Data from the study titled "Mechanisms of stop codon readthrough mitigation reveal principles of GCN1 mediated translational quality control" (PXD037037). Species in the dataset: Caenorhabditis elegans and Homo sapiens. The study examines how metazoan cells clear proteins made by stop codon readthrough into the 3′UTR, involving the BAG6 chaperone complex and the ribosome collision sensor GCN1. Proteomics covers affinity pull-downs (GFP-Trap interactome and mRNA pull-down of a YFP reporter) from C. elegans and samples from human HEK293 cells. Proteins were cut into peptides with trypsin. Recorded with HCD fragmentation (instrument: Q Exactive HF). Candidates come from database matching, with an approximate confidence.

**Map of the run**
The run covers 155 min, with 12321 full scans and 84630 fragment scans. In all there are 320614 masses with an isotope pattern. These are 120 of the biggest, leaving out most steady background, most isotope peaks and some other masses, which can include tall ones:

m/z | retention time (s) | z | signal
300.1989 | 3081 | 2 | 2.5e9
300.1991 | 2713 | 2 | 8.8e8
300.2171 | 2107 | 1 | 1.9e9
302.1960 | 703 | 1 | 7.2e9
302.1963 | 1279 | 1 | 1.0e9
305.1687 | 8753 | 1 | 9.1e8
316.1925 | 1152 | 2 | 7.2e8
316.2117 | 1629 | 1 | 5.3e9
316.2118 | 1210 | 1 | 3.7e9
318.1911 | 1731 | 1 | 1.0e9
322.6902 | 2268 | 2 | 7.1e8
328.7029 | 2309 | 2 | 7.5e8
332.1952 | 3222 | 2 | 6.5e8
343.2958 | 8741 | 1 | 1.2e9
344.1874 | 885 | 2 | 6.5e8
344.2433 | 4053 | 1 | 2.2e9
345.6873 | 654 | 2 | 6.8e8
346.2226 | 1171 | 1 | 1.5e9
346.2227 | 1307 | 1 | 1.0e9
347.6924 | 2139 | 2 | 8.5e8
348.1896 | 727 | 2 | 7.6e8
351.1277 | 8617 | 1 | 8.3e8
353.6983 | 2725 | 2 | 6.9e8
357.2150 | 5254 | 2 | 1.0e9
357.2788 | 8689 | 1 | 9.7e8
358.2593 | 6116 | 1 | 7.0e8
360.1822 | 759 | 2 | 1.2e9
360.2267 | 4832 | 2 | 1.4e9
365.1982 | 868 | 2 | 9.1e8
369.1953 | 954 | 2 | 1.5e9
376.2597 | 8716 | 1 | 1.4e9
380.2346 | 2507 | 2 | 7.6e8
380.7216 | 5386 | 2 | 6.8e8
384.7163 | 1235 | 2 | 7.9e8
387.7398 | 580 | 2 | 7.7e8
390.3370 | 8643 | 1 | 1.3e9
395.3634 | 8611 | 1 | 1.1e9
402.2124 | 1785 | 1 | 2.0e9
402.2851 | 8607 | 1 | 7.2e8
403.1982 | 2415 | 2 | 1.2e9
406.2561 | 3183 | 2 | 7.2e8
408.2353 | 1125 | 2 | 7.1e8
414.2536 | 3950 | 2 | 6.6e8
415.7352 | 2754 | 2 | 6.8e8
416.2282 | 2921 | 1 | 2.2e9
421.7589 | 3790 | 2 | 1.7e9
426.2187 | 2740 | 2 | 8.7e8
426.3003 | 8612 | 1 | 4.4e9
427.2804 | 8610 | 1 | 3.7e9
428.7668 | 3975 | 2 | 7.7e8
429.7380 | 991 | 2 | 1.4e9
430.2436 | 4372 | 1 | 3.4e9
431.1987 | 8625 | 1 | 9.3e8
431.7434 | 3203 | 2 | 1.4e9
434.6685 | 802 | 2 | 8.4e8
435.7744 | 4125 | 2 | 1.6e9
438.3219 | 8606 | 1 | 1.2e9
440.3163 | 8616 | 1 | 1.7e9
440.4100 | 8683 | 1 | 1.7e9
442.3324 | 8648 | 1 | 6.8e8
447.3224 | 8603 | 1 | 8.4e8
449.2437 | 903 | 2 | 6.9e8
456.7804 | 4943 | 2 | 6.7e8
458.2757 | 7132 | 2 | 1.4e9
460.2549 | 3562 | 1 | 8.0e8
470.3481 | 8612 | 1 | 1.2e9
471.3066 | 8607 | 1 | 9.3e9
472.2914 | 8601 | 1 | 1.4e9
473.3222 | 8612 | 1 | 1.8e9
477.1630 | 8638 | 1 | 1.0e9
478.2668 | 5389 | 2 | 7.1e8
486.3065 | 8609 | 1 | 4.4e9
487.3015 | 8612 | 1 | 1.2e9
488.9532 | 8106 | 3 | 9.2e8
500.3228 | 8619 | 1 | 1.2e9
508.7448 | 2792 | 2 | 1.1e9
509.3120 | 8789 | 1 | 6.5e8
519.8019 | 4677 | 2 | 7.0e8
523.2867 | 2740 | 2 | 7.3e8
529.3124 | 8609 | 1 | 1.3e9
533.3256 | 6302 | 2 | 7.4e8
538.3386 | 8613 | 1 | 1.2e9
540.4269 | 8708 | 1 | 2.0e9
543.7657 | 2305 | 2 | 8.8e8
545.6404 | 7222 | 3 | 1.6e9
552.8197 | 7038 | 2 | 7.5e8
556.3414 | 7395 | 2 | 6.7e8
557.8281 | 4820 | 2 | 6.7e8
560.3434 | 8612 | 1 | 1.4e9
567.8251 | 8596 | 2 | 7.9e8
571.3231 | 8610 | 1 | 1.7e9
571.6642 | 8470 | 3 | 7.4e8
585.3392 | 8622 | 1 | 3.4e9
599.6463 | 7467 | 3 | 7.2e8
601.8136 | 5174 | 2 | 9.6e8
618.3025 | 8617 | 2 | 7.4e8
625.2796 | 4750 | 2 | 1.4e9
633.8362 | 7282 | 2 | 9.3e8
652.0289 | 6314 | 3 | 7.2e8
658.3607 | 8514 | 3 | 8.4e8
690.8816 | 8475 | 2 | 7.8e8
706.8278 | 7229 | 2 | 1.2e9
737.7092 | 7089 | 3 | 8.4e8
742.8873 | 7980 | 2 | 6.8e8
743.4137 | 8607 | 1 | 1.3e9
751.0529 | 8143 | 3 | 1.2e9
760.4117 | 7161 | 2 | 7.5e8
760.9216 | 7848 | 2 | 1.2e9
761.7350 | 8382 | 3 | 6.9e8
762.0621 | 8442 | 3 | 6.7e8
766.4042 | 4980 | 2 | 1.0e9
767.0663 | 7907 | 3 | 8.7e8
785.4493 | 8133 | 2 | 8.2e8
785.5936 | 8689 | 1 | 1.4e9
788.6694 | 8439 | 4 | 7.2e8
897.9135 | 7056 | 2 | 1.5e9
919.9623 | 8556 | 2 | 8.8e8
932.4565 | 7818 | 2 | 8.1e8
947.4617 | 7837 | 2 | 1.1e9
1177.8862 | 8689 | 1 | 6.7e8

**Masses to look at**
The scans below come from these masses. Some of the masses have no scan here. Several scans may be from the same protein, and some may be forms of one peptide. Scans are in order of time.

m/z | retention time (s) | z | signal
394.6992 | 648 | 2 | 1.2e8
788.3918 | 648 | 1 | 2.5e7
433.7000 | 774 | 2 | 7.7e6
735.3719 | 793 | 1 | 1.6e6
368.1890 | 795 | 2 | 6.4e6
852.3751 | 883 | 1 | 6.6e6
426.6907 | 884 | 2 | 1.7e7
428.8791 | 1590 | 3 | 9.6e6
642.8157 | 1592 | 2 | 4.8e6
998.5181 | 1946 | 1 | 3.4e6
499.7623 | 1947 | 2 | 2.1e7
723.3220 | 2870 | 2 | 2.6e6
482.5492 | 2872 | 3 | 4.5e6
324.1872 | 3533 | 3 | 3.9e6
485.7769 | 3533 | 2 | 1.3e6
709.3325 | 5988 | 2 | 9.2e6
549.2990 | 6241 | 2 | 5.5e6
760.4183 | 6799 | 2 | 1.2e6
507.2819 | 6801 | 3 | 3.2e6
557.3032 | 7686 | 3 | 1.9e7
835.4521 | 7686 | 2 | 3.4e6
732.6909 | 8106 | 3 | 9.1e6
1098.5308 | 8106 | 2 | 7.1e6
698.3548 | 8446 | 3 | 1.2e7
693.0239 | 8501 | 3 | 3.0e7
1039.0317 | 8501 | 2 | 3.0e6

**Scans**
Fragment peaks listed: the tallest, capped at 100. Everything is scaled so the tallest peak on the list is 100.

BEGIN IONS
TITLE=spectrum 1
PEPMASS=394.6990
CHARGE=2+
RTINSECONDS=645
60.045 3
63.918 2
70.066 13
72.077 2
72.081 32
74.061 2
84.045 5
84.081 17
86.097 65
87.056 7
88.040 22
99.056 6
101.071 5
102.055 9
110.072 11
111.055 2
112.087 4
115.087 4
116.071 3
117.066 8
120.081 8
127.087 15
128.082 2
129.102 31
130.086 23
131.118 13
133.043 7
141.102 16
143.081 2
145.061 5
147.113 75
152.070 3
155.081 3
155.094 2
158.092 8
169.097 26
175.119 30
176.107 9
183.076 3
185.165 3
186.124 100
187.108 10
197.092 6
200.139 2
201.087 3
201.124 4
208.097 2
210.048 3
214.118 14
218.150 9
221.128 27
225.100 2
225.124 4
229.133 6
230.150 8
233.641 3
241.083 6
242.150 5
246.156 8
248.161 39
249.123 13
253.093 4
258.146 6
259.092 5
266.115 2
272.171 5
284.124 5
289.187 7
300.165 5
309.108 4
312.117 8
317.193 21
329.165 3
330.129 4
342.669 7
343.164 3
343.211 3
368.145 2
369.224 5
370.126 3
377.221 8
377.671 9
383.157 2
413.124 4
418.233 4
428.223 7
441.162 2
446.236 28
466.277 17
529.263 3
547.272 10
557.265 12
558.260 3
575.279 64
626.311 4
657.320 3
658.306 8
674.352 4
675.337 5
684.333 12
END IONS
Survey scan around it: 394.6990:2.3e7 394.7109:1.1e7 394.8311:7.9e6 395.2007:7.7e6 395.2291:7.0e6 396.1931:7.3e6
Best match: NVEEAAR
P(correct): 99%
Protein: Ammonium transporter AmtB-like domain-containing protein (rhr-1, Q22947)
Identified fragments: 72.081 -> V immonium; 84.045 -> E-H2O immonium; 87.056 -> a_1+; 102.055 -> E immonium; 112.087 -> R-NH3 immonium; 158.092 -> y_1-NH3+; 175.119 -> y_1+; 186.124 -> a_2+; 197.092 -> b_2-NH3+; 214.118 -> b_2+; 246.156 -> y_2+; 300.165 -> y_3-NH3+; 312.117 -> int EEA-H2O; 317.193 -> y_3+; 329.165 -> y_6-NH3++; 330.129 -> int EEA; 343.164 -> b_3+; 428.223 -> y_4-H2O+; 446.236 -> y_4+; 557.265 -> y_5-H2O+; 575.279 -> y_5+; 657.320 -> y_6-NH3+; 674.352 -> y_6+

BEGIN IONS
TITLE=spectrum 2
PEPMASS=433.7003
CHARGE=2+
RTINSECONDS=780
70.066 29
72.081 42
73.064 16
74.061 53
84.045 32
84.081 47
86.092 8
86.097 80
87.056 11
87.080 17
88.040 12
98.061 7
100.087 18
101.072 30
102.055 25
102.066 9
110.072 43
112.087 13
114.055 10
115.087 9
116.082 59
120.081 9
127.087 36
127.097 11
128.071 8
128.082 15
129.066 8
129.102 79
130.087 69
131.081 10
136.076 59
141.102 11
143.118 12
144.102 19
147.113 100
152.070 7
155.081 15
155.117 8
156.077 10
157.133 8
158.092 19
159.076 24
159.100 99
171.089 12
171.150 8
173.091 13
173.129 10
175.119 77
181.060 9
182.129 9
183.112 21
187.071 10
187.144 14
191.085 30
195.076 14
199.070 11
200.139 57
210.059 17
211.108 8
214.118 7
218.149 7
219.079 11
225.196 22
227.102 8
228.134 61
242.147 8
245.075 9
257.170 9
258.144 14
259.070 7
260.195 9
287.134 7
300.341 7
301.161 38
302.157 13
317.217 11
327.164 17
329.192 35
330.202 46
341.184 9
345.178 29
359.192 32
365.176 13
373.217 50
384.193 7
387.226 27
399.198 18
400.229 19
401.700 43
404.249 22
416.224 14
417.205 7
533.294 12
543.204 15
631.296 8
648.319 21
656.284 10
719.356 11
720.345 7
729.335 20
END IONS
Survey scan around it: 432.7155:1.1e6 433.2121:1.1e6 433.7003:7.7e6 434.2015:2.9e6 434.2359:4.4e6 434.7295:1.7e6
Best match: M[Oxidation]ADESGIK
P(correct): 99%
Protein: Kynureninase (kynu-1, Q18026)
Identified fragments: 84.045 -> E-H2O immonium; 84.081 -> K-NH3 immonium; 86.097 -> L/I immonium; 88.040 -> D immonium; 102.055 -> E immonium; 129.102 -> y_1-H2O+; 130.087 -> y_1-NH3+; 147.113 -> y_1+; 155.081 -> b_2-CH4SO+; 191.085 -> a_2+; 219.079 -> b_2+; 258.144 -> y_5-H2O++; 260.195 -> y_2+; 317.217 -> y_3+; 387.226 -> y_4-NH3+; 401.700 -> precursor-CH4SO++; 404.249 -> y_4+; 533.294 -> y_5+; 543.204 -> b_6-CH4SO+; 631.296 -> y_6-NH3+; 648.319 -> y_6+; 656.284 -> b_7-CH4SO+; 719.356 -> y_7+

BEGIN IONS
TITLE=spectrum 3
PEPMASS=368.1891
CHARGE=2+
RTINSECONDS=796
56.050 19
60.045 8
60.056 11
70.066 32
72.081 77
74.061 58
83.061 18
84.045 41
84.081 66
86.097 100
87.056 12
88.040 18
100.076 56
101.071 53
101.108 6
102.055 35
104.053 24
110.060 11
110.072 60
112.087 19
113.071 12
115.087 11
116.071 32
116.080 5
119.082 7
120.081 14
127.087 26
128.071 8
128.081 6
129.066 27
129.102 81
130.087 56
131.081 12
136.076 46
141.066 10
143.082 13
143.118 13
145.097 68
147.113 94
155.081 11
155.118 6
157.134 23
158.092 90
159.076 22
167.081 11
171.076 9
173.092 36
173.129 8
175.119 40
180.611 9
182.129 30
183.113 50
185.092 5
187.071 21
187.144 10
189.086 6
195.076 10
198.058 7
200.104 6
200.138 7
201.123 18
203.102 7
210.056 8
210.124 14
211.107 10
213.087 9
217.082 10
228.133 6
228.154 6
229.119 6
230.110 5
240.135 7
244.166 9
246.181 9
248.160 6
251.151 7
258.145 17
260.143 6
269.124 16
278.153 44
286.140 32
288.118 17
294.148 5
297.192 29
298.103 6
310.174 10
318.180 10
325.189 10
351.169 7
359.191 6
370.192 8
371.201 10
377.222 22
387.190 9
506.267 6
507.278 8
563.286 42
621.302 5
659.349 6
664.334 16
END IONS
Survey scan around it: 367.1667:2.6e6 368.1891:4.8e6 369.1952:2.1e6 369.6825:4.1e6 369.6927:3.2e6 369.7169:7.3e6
Best match: ATGEVMK
P(correct): 99%
Protein: Kynureninase (kynu-1, Q18026)
Identified fragments: 72.081 -> V immonium; 74.061 -> T immonium; 84.045 -> E-H2O immonium; 84.081 -> K-NH3 immonium; 101.108 -> K immonium; 102.055 -> E immonium; 104.053 -> M immonium; 129.102 -> y_1-H2O+; 130.087 -> y_1-NH3+; 145.097 -> a_2+; 147.113 -> y_1+; 155.081 -> b_2-H2O+; 173.092 -> b_2+; 230.110 -> b_3+; 260.143 -> y_2-H2O+; 278.153 -> y_2+; 286.140 -> int GEV; 288.118 -> int TGE; 377.222 -> y_3+; 387.190 -> int TGEV; 506.267 -> y_4+; 563.286 -> y_5+; 664.334 -> y_6+

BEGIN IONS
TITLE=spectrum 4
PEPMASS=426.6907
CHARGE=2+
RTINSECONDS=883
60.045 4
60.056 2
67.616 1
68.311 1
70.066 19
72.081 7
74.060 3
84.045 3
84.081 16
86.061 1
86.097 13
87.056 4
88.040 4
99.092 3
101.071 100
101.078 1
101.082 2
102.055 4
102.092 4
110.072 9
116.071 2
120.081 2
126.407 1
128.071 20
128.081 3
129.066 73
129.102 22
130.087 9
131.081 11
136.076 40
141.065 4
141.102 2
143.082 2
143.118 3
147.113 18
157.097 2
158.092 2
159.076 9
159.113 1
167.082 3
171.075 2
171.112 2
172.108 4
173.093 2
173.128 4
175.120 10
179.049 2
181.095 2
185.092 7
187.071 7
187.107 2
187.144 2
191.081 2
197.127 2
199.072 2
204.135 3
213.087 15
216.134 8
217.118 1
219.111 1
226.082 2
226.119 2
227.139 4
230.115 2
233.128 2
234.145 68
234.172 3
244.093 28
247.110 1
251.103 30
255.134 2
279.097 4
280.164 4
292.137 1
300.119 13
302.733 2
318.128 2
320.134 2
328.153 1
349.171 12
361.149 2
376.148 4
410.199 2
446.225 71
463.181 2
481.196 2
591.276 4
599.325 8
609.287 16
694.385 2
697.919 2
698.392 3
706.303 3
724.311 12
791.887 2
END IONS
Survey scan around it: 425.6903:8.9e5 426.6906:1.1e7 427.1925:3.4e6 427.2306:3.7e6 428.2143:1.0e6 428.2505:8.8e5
Best match: GADYPDSK
P(correct): 99%
Protein: Histidine acid phosphatase (pho-14, O17373)
Identified fragments: 60.045 -> S immonium; 70.066 -> P immonium; 84.081 -> K-NH3 immonium; 88.040 -> D immonium; 101.071 -> a_2+; 129.066 -> b_2+; 129.102 -> y_1-H2O+; 130.087 -> y_1-NH3+; 136.076 -> Y immonium; 147.113 -> y_1+; 159.076 -> int AD-CO; 185.092 -> int PD-CO; 187.071 -> int AD; 213.087 -> int PD; 216.134 -> y_2-H2O+; 217.118 -> y_2-NH3+; 226.082 -> b_3-H2O+; 234.145 -> y_2+; 244.093 -> b_3+; 251.103 -> int DY-CO; 279.097 -> int DY; 300.119 -> int PDS; 349.171 -> y_3+; 376.148 -> int DYP; 446.225 -> y_4+; 463.181 -> int YPDS; 591.276 -> y_5-H2O+; 609.287 -> y_5+; 706.303 -> y_6-H2O+; 724.311 -> y_6+

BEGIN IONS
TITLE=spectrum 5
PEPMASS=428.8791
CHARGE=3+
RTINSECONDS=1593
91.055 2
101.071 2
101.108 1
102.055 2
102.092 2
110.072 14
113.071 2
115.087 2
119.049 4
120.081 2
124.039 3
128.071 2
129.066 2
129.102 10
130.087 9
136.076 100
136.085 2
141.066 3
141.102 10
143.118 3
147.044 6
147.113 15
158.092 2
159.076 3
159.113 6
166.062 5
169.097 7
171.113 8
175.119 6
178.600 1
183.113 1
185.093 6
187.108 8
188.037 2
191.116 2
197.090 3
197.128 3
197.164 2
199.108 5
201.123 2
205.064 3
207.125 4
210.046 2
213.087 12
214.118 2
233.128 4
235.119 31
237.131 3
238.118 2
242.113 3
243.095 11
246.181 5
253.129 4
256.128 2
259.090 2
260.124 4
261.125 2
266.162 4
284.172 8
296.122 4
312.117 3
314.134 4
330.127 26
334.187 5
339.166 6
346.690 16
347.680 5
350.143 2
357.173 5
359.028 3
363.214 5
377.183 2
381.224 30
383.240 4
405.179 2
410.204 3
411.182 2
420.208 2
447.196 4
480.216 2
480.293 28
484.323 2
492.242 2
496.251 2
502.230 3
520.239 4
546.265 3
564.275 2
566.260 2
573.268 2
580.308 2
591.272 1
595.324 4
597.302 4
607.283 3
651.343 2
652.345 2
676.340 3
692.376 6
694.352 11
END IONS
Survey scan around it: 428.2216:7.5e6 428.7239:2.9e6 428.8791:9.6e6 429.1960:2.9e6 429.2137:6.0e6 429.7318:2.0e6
Best match: APTGTYPTDPHK
P(correct): 99%
Protein: Histidine acid phosphatase (pho-14, O17373)
Identified fragments: 101.108 -> K immonium; 110.072 -> H immonium; 129.102 -> y_1-H2O+; 130.087 -> y_1-NH3+; 136.076 -> Y immonium; 141.102 -> a_2+; 147.113 -> y_1+; 169.097 -> b_2+; 191.116 -> y_3++; 238.118 -> int PTG-H2O; 242.113 -> int TGT-H2O; 256.128 -> int PTG; 260.124 -> int TGT; 266.162 -> y_2-H2O+; 284.172 -> y_2+; 296.122 -> int PTD-H2O; 314.134 -> int PTD; 339.166 -> y_6-NH3++; 347.680 -> y_6++; 363.214 -> y_3-H2O+; 381.224 -> y_3+; 410.204 -> b_5-H2O+; 420.208 -> y_7-H2O++; 496.251 -> y_4+; 520.239 -> int PTGTY; 573.268 -> b_6-H2O+; 591.272 -> b_6+; 597.302 -> y_5+; 676.340 -> y_6-H2O+; 694.352 -> y_6+
Probably mixed in: YPDPHVK/2 at m/z 428.22, with 246.181 -> y_2+; 261.125 -> b_2+; 383.240 -> y_3+; 480.293 -> y_4+; 595.324 -> y_5+; 692.376 -> y_6+

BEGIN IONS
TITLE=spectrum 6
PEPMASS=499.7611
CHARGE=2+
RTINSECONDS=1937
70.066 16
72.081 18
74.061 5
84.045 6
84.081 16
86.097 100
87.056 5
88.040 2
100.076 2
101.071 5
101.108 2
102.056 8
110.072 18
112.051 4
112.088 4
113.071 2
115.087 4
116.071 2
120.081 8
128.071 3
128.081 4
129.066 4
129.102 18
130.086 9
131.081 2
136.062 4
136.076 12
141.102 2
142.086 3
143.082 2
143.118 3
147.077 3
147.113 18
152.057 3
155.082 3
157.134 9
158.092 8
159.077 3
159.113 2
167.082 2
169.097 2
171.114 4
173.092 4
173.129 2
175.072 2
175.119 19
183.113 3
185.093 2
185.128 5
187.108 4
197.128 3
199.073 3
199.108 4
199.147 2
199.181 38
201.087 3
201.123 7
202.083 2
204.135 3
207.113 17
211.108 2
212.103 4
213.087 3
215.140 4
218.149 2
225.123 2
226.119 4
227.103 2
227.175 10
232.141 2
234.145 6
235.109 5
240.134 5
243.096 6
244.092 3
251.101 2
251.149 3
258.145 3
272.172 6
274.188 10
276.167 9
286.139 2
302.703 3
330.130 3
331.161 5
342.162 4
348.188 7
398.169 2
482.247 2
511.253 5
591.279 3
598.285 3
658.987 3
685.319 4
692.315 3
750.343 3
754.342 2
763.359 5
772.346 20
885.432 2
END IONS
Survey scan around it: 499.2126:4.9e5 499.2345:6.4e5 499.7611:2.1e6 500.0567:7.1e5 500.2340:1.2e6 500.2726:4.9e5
Best match: LLSSSYNSK
P(correct): 99%
Protein: Histidine acid phosphatase (pho-14, O17373)
Identified fragments: 84.081 -> K-NH3 immonium; 86.097 -> L/I immonium; 87.056 -> N immonium; 101.108 -> K immonium; 129.102 -> y_1-H2O+; 130.086 -> y_1-NH3+; 136.076 -> Y immonium; 147.113 -> y_1+; 199.181 -> a_2+; 227.175 -> b_2+; 234.145 -> y_2+; 331.161 -> y_3-NH3+; 348.188 -> y_3+; 511.253 -> y_4+; 598.285 -> y_5+; 685.319 -> y_6+; 754.342 -> y_7-H2O+; 772.346 -> y_7+; 885.432 -> y_8+

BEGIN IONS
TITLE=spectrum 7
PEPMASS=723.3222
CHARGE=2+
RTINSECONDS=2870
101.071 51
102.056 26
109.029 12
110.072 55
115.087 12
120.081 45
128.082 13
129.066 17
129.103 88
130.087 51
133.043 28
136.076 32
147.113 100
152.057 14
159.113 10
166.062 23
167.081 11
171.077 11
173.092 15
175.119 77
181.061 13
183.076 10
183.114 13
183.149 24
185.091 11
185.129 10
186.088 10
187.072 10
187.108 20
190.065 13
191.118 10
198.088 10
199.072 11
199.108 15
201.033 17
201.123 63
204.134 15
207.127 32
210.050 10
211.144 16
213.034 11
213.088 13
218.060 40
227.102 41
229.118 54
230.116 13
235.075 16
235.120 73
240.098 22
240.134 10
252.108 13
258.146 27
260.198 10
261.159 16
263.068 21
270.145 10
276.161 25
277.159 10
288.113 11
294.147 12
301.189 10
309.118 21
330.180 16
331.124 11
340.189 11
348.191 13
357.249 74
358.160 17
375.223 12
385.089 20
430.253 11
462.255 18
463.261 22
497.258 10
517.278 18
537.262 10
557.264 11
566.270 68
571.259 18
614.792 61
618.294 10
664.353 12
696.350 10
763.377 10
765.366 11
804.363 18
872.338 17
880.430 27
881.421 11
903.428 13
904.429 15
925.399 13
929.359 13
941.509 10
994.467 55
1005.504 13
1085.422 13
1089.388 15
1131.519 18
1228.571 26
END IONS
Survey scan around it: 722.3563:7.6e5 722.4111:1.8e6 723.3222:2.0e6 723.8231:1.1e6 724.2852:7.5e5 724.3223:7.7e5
Best match: GC[Carbamidomethyl]PHNSEFC[Carbamidomethyl]PLK
P(correct): 99%
Protein: Histidine acid phosphatase (pho-14, O17373)
Identified fragments: 102.056 -> E immonium; 110.072 -> H immonium; 120.081 -> F immonium; 129.103 -> y_1-H2O+; 130.087 -> y_1-NH3+; 133.043 -> C(cam) immonium; 147.113 -> y_1+; 190.065 -> a_2+; 218.060 -> b_2+; 260.198 -> y_2+; 331.124 -> int NSE; 357.249 -> y_3+; 517.278 -> y_4+; 557.264 -> y_9-H2O++; 566.270 -> y_9++; 614.792 -> y_10++; 664.353 -> y_5+; 880.430 -> y_7+; 929.359 -> b_8+; 994.467 -> y_8+; 1089.388 -> b_9+; 1131.519 -> y_9+; 1228.571 -> y_10+

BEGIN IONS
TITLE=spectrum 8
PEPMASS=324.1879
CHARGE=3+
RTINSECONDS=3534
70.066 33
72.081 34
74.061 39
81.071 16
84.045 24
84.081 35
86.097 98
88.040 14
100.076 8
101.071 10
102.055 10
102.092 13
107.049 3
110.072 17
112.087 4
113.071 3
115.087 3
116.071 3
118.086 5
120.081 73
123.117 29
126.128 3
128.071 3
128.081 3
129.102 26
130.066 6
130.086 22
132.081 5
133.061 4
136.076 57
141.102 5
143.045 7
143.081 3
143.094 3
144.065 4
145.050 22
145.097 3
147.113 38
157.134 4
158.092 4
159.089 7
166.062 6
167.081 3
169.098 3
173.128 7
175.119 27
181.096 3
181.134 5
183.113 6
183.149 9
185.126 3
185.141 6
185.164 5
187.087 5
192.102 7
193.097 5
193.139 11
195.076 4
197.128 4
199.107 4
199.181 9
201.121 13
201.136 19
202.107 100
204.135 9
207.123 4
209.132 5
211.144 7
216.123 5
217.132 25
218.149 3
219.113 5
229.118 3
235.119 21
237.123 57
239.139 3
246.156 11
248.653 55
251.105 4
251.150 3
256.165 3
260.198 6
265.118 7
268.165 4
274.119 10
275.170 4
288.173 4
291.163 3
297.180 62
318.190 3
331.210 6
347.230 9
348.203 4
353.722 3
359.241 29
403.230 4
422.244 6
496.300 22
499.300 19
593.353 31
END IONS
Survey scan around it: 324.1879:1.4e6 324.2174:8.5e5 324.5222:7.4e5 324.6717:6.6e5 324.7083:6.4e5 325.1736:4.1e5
Best match: TYLPHIAR
P(correct): 99%
Protein: Surfeit locus protein 4 homolog (sft-4, Q18864)
Identified fragments: 70.066 -> P immonium; 74.061 -> a_1+; 86.097 -> L/I immonium; 110.072 -> H immonium; 112.087 -> R-NH3 immonium; 136.076 -> Y immonium; 158.092 -> y_1-NH3+; 175.119 -> y_1+; 237.123 -> a_2+; 246.156 -> y_2+; 248.653 -> y_4++; 265.118 -> b_2+; 297.180 -> y_5++; 348.203 -> int LPH; 353.722 -> y_6++; 359.241 -> y_3+; 496.300 -> y_4+; 593.353 -> y_5+

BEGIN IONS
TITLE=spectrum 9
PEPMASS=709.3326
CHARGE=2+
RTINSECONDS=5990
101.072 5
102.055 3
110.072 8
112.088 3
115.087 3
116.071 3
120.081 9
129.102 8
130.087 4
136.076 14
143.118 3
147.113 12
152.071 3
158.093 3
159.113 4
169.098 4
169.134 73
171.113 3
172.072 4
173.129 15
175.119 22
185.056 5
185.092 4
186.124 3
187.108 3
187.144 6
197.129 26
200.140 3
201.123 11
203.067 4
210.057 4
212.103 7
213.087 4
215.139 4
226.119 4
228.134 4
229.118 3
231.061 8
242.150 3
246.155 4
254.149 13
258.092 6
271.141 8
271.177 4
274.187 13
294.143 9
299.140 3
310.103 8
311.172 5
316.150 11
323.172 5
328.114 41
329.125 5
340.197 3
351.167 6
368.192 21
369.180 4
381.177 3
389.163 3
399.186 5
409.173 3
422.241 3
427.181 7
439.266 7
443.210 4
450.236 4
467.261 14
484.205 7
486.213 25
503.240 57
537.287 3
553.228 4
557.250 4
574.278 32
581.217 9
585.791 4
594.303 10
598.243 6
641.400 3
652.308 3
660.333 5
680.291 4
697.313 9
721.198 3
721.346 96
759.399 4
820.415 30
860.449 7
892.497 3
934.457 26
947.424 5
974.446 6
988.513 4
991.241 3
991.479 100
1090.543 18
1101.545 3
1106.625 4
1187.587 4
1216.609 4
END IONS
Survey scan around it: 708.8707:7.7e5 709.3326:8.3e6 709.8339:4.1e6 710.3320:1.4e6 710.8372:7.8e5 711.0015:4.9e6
Best match: DDPVGNVFAPC[Carbamidomethyl]AR
P(correct): 99%
Protein: Histidine acid phosphatase (pho-14, O17373)
Identified fragments: 112.088 -> R-NH3 immonium; 120.081 -> F immonium; 158.093 -> y_1-NH3+; 169.098 -> int AP; 169.134 -> int PV-CO; 172.072 -> int GN; 175.119 -> y_1+; 185.092 -> int DP-CO; 197.129 -> int PV; 203.067 -> a_2+; 213.087 -> int DP; 231.061 -> b_2+; 246.155 -> y_2+; 254.149 -> int PVG; 258.092 -> int PC[Carbamidomethyl]; 271.141 -> int VGN; 310.103 -> b_3-H2O+; 328.114 -> b_3+; 329.125 -> int APC[Carbamidomethyl]; 368.192 -> int PVGN; 389.163 -> y_3-NH3+; 399.186 -> a_4+; 409.173 -> b_4-H2O+; 427.181 -> b_4+; 467.261 -> int PVGNV; 484.205 -> b_5+; 486.213 -> y_4-NH3+; 503.240 -> y_4+; 557.250 -> y_5-NH3+; 574.278 -> y_5+; 581.217 -> b_6-NH3+; 585.791 -> y_11-NH3++; 594.303 -> y_11++; 598.243 -> b_6+; 680.291 -> b_7-NH3+; 697.313 -> b_7+; 721.346 -> y_6+; 820.415 -> y_7+; 934.457 -> y_8+; 974.446 -> y_9-NH3+; 991.479 -> y_9+; 1090.543 -> y_10+; 1187.587 -> y_11+

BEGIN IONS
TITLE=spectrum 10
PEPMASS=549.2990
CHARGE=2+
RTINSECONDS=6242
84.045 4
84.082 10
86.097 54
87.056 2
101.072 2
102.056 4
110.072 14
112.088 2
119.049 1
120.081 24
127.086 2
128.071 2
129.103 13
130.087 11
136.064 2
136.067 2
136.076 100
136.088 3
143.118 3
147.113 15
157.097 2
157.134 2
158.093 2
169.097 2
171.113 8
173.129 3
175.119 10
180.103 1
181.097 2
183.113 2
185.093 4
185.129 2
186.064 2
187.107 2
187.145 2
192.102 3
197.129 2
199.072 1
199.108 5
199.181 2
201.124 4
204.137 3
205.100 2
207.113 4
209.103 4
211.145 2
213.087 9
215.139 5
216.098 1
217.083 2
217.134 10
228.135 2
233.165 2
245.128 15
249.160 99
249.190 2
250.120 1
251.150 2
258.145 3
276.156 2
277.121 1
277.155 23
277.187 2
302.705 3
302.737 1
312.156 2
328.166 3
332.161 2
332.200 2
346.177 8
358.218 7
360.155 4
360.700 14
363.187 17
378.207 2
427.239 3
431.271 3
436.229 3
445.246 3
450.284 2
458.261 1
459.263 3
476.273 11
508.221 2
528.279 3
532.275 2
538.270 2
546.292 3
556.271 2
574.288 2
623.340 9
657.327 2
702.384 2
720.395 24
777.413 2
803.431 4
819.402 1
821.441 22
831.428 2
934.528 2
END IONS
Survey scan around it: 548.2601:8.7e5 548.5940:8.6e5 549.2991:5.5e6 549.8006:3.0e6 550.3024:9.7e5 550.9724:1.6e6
Best match: YITPFLSEK
P(correct): 99%
Protein: Ammonium transporter AmtB-like domain-containing protein (rhr-1, Q22947)
Identified fragments: 84.045 -> E-H2O immonium; 84.082 -> K-NH3 immonium; 86.097 -> L/I immonium; 102.056 -> E immonium; 120.081 -> F immonium; 129.103 -> y_1-H2O+; 130.087 -> y_1-NH3+; 136.076 -> Y immonium; 147.113 -> y_1+; 171.113 -> int TP-CO; 173.129 -> int LS-CO; 181.097 -> int TP-H2O; 183.113 -> int LS-H2O; 187.145 -> int IT-CO; 197.129 -> int IT-H2O; 199.072 -> int SE-H2O; 199.108 -> int TP; 201.124 -> int LS; 215.139 -> int IT; 217.083 -> int SE; 217.134 -> int PF-CO; 245.128 -> int PF; 249.160 -> a_2+; 258.145 -> y_2-H2O+; 276.156 -> y_2+; 277.155 -> b_2+; 328.166 -> int TPF-H2O; 346.177 -> int TPF; 360.700 -> y_6++; 363.187 -> y_3+; 378.207 -> b_3+; 445.246 -> int PFLS; 458.261 -> y_4-H2O+; 459.263 -> int ITPF; 476.273 -> y_4+; 574.288 -> int PFLSE; 623.340 -> y_5+; 702.384 -> y_6-H2O+; 720.395 -> y_6+; 803.431 -> y_7-H2O+; 821.441 -> y_7+; 934.528 -> y_8+

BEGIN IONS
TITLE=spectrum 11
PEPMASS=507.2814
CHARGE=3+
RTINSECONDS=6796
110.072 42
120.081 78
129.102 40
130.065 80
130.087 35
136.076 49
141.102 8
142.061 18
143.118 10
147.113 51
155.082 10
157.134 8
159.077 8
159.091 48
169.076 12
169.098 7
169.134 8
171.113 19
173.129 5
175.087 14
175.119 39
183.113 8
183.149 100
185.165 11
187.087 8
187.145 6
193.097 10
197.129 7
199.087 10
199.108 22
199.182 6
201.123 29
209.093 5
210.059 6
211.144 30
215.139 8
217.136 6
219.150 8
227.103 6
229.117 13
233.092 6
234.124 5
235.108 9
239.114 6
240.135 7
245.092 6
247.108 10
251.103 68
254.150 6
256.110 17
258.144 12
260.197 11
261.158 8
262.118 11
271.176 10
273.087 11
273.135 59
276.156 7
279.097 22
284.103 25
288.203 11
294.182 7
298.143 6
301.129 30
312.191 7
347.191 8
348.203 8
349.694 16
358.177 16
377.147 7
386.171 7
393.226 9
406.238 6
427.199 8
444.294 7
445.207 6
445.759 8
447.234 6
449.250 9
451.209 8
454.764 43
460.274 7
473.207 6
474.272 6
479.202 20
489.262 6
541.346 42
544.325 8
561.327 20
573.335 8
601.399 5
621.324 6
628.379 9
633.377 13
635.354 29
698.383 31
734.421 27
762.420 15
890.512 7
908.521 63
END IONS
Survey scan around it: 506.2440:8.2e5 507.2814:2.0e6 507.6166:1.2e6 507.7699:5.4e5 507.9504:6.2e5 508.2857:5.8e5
Best match: NWTPIPIHTLAEK
P(correct): 99%
Protein: Histidine acid phosphatase (pho-14, O17373)
Identified fragments: 110.072 -> H immonium; 129.102 -> y_1-H2O+; 130.087 -> y_1-NH3+; 147.113 -> y_1+; 159.091 -> W immonium; 258.144 -> y_2-H2O+; 273.135 -> a_2+; 276.156 -> y_2+; 284.103 -> b_2-NH3+; 294.182 -> int TPI-H2O; 301.129 -> b_2+; 312.191 -> int TPI; 347.191 -> y_3+; 348.203 -> int PIH; 349.694 -> y_6++; 406.238 -> y_7++; 445.759 -> y_8-H2O++; 449.250 -> int PIHT; 454.764 -> y_8++; 460.274 -> y_4+; 561.327 -> y_5+; 698.383 -> y_6+; 890.512 -> y_8-H2O+; 908.521 -> y_8+

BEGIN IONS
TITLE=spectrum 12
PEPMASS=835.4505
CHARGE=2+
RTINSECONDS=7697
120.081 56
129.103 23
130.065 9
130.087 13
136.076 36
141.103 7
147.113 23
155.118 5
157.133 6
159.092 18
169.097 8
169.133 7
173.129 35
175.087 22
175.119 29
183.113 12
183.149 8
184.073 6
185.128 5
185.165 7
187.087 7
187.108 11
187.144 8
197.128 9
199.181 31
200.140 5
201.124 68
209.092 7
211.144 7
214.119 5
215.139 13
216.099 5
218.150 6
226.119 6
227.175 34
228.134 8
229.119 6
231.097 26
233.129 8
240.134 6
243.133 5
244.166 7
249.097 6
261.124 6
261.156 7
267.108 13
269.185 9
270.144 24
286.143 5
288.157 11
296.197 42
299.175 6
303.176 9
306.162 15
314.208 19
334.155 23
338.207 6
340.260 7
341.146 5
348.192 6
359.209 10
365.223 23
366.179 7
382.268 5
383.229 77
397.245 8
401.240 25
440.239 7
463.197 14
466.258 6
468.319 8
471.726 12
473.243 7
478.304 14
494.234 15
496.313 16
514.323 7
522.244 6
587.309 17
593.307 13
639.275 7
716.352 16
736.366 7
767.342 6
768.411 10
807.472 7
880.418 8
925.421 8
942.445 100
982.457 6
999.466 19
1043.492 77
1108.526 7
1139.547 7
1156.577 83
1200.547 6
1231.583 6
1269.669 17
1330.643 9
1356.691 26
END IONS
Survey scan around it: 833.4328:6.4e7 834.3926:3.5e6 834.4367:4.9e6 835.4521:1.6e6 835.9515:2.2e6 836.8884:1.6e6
Best match: LSISIITPEEFHQR
P(correct): 99%
Protein: Kynureninase (kynu-1, Q18026)
Identified fragments: 120.081 -> F immonium; 173.129 -> a_2+; 175.119 -> y_1+; 183.113 -> b_2-H2O+; 187.144 -> int IT-CO; 197.128 -> int IT-H2O; 199.181 -> int II-CO; 201.124 -> b_2+; 215.139 -> int IT; 227.175 -> int II; 270.144 -> int SIS-H2O; 288.157 -> int SIS; 296.197 -> b_3-H2O+; 303.176 -> y_2+; 314.208 -> b_3+; 383.229 -> b_4-H2O+; 401.240 -> b_4+; 440.239 -> y_3+; 471.726 -> y_7++; 496.313 -> b_5-H2O+; 514.323 -> b_5+; 587.309 -> y_4+; 716.352 -> y_5+; 925.421 -> y_7-NH3+; 942.445 -> y_7+; 1043.492 -> y_8+; 1139.547 -> y_9-NH3+; 1156.577 -> y_9+; 1269.669 -> y_10+; 1356.691 -> y_11+

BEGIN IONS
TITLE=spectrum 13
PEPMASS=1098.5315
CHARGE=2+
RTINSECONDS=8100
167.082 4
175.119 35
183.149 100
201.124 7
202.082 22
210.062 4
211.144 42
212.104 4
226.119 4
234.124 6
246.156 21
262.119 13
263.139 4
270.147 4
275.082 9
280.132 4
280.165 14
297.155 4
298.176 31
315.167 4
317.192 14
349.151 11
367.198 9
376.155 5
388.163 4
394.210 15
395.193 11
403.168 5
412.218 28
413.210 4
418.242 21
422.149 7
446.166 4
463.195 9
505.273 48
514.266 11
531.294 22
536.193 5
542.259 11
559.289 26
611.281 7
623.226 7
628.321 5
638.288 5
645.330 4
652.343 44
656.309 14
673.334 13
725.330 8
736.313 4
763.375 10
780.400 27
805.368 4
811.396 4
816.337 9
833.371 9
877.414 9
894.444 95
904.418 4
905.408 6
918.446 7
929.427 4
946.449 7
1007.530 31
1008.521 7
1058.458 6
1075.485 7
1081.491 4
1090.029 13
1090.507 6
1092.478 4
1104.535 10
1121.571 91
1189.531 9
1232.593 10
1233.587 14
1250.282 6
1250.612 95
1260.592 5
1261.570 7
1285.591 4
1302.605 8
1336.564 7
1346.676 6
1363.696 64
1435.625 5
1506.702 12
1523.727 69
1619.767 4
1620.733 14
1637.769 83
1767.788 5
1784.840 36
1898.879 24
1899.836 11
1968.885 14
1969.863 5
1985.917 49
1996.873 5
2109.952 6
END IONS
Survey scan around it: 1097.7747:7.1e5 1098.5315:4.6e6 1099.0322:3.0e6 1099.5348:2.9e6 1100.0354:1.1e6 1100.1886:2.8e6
Best match: PISNFNC[Carbamidomethyl]LENINQFSTAAR
P(correct): 99%
Protein: Calponin-homology (CH) domain-containing protein (cpn-4, O44727)
Identified fragments: 175.119 -> y_1+; 183.149 -> a_2+; 201.124 -> int IS; 202.082 -> int SN; 211.144 -> b_2+; 234.124 -> int NF-CO; 246.156 -> y_2+; 262.119 -> int NF; 275.082 -> int NC[Carbamidomethyl]; 280.165 -> b_3-H2O+; 297.155 -> int ISN-H2O; 298.176 -> b_3+; 315.167 -> int ISN; 317.192 -> y_3+; 349.151 -> int SNF; 388.163 -> int NC[Carbamidomethyl]L; 394.210 -> b_4-H2O+; 395.193 -> b_4-NH3+; 403.168 -> int C[Carbamidomethyl]LE; 412.218 -> b_4+; 418.242 -> y_4+; 422.149 -> int FNC[Carbamidomethyl]; 463.195 -> int SNFN; 505.273 -> y_5+; 531.294 -> a_5+; 536.193 -> int NFNC[Carbamidomethyl]; 542.259 -> b_5-NH3+; 559.289 -> b_5+; 652.343 -> y_6+; 656.309 -> b_6-NH3+; 673.334 -> b_6+; 763.375 -> y_7-NH3+; 780.400 -> y_7+; 816.337 -> b_7-NH3+; 877.414 -> y_8-NH3+; 894.444 -> y_8+; 918.446 -> a_8+; 929.427 -> b_8-NH3+; 946.449 -> b_8+; 1007.530 -> y_9+; 1058.458 -> b_9-NH3+; 1075.485 -> b_9+; 1104.535 -> y_10-NH3+; 1121.571 -> y_10+; 1189.531 -> b_10+; 1232.593 -> y_11-H2O+; 1233.587 -> y_11-NH3+; 1250.612 -> y_11+; 1285.591 -> b_11-NH3+; 1302.605 -> b_11+; 1346.676 -> y_12-NH3+; 1363.696 -> y_12+; 1506.702 -> y_13-NH3+; 1523.727 -> y_13+; 1619.767 -> y_14-H2O+; 1620.733 -> y_14-NH3+; 1637.769 -> y_14+; 1784.840 -> y_15+; 1898.879 -> y_16+; 1968.885 -> y_17-NH3+; 1985.917 -> y_17+

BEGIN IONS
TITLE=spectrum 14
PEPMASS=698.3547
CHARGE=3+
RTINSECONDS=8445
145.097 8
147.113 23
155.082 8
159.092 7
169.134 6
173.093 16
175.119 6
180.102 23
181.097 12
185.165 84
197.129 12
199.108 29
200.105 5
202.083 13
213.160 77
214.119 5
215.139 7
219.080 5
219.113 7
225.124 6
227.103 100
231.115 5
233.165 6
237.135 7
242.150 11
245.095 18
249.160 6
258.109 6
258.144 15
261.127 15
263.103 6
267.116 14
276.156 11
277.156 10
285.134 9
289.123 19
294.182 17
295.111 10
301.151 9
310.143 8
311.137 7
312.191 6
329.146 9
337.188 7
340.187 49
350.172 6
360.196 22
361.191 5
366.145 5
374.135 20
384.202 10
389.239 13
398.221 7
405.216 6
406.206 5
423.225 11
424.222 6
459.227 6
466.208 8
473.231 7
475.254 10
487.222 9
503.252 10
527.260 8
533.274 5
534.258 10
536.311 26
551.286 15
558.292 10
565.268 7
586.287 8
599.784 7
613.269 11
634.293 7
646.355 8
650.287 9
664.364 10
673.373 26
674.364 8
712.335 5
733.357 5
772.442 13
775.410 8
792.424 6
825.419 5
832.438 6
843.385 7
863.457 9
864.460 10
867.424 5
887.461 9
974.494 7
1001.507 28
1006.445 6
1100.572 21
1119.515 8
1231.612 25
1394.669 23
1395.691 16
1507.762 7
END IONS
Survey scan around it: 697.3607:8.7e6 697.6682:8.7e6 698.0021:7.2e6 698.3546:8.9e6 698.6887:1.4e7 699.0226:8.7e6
Best match: VIM[Oxidation]PEIYMVNDVHFIEK
P(correct): 99%
Protein: Histidine acid phosphatase (pho-14, O17373)
Identified fragments: 147.113 -> y_1+; 185.165 -> a_2+; 213.160 -> b_2+; 258.144 -> y_2-H2O+; 276.156 -> y_2+; 329.146 -> int VND; 337.188 -> y_5++; 340.187 -> int PEI; 360.196 -> b_3+; 384.202 -> int VHF; 389.239 -> y_3+; 398.221 -> int HFI; 466.208 -> int NDVH; 487.222 -> int IM[Oxidation]PE; 503.252 -> int PEIY; 527.260 -> int HFIE; 536.311 -> y_4+; 558.292 -> a_5+; 586.287 -> b_5+; 634.293 -> int PEIYM; 673.373 -> y_5+; 733.357 -> int PEIYMV; 772.442 -> y_6+; 867.424 -> y_14++; 887.461 -> y_7+; 1001.507 -> y_8+; 1100.572 -> y_9+; 1231.612 -> y_10+; 1394.669 -> y_11+; 1507.762 -> y_12+

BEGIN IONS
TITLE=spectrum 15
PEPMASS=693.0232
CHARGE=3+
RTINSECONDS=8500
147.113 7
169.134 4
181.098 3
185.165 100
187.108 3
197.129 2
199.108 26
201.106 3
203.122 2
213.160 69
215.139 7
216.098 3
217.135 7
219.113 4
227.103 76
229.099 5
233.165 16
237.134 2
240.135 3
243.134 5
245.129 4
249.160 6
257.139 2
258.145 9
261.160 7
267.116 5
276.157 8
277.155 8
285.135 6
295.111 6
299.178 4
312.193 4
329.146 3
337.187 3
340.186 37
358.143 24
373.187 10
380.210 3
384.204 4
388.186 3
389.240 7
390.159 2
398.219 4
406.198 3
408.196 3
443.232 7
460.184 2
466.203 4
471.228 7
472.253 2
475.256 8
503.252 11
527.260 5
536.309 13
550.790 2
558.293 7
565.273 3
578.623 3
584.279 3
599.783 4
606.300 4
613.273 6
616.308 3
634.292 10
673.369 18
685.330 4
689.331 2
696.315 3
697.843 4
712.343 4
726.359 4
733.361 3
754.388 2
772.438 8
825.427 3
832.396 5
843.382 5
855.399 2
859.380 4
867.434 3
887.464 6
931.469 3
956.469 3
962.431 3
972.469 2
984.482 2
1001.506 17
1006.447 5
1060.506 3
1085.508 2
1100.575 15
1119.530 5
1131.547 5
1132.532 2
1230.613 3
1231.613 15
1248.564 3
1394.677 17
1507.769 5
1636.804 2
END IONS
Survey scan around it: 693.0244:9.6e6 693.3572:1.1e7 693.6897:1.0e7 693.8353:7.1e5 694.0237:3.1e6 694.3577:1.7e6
Relative to scan 14, this peptide measures about 15.99 Da lighter. Shared peaks include that scan's y_6+, y_7+, y_8+, y_9+, y_10+, y_11+, y_12+ and y_14++.
Best match: VIMPEIYMVNDVHFIEK
P(correct): 99%
Protein: Histidine acid phosphatase (pho-14, O17373)
Identified fragments: 147.113 -> y_1+; 185.165 -> a_2+; 199.108 -> int PE-CO; 201.106 -> int MP-CO; 213.160 -> b_2+; 215.139 -> int EI-CO; 227.103 -> int PE; 229.099 -> int MP; 233.165 -> int FI-CO; 237.134 -> int VH; 243.134 -> int EI; 249.160 -> int IY-CO; 257.139 -> int HF-CO; 258.145 -> y_2-H2O+; 261.160 -> int FI; 267.116 -> int YM-CO; 276.157 -> y_2+; 277.155 -> int IY; 285.135 -> int HF; 295.111 -> int YM; 329.146 -> int VND; 337.187 -> y_5++; 340.186 -> int PEI; 358.143 -> int MPE; 384.204 -> int VHF; 388.186 -> int EIY-H2O; 389.240 -> y_3+; 398.219 -> int HFI; 406.198 -> int EIY; 408.196 -> int IYM; 460.184 -> int MVND; 466.203 -> int NDVH; 471.228 -> int IMPE; 503.252 -> int PEIY; 527.260 -> int HFIE; 536.309 -> y_4+; 550.790 -> y_9++; 578.623 -> y_14+++; 616.308 -> y_10++; 634.292 -> int PEIYM; 673.369 -> y_5+; 689.331 -> y_11-NH3++; 697.843 -> y_11++; 733.361 -> int PEIYMV; 754.388 -> y_12++; 772.438 -> y_6+; 867.434 -> y_14++; 887.464 -> y_7+; 984.482 -> y_8-NH3+; 1001.506 -> y_8+; 1100.575 -> y_9+; 1231.613 -> y_10+; 1394.677 -> y_11+; 1507.769 -> y_12+; 1636.804 -> y_13+

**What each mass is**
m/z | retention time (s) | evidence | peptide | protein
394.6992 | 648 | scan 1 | NVEEAAR | rhr-1
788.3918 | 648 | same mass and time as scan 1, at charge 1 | NVEEAAR | rhr-1
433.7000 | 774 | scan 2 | M[Oxidation]ADESGIK | kynu-1
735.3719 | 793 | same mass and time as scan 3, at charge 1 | ATGEVMK | kynu-1
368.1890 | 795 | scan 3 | ATGEVMK | kynu-1
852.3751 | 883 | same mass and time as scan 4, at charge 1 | GADYPDSK | pho-14
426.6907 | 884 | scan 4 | GADYPDSK | pho-14
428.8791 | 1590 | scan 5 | APTGTYPTDPHK | pho-14
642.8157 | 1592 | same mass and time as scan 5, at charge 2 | APTGTYPTDPHK | pho-14
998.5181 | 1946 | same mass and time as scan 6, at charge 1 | LLSSSYNSK | pho-14
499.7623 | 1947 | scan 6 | LLSSSYNSK | pho-14
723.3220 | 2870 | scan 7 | GC[Carbamidomethyl]PHNSEFC[Carbamidomethyl]PLK | pho-14
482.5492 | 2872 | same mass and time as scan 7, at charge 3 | GC[Carbamidomethyl]PHNSEFC[Carbamidomethyl]PLK | pho-14
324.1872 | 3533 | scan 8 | TYLPHIAR | sft-4
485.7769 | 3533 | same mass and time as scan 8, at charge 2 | TYLPHIAR | sft-4
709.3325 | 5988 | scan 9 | DDPVGNVFAPC[Carbamidomethyl]AR | pho-14
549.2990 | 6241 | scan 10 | YITPFLSEK | rhr-1
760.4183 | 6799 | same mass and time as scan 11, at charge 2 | NWTPIPIHTLAEK | pho-14
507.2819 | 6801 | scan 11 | NWTPIPIHTLAEK | pho-14
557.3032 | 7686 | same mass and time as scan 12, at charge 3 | LSISIITPEEFHQR | kynu-1
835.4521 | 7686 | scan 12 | LSISIITPEEFHQR | kynu-1
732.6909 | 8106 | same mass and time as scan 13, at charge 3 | PISNFNC[Carbamidomethyl]LENINQFSTAAR | cpn-4
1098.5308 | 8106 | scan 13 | PISNFNC[Carbamidomethyl]LENINQFSTAAR | cpn-4
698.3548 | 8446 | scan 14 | VIM[Oxidation]PEIYMVNDVHFIEK | pho-14
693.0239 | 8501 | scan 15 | VIMPEIYMVNDVHFIEK | pho-14
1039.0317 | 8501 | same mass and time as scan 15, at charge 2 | VIMPEIYMVNDVHFIEK | pho-14

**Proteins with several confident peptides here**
- Scans 1 and 10: 2 peptides of Ammonium transporter AmtB-like domain-containing protein (rhr-1, Q22947). These scans cover residues 42-48 and 315-323 of its 463 residues.
- Scans 2, 3 and 12: 3 peptides of Kynureninase (kynu-1, Q18026). These scans cover residues 28-35, 95-101 and 400-413 of its 478 residues.
- Scans 4, 5, 6, 7, 9, 11, 14 and 15: 7 peptides of Histidine acid phosphatase (pho-14, O17373). These scans cover residues 66-77, 116-124, 154-161, 166-191, 227-243 and 393-404 of its 440 residues.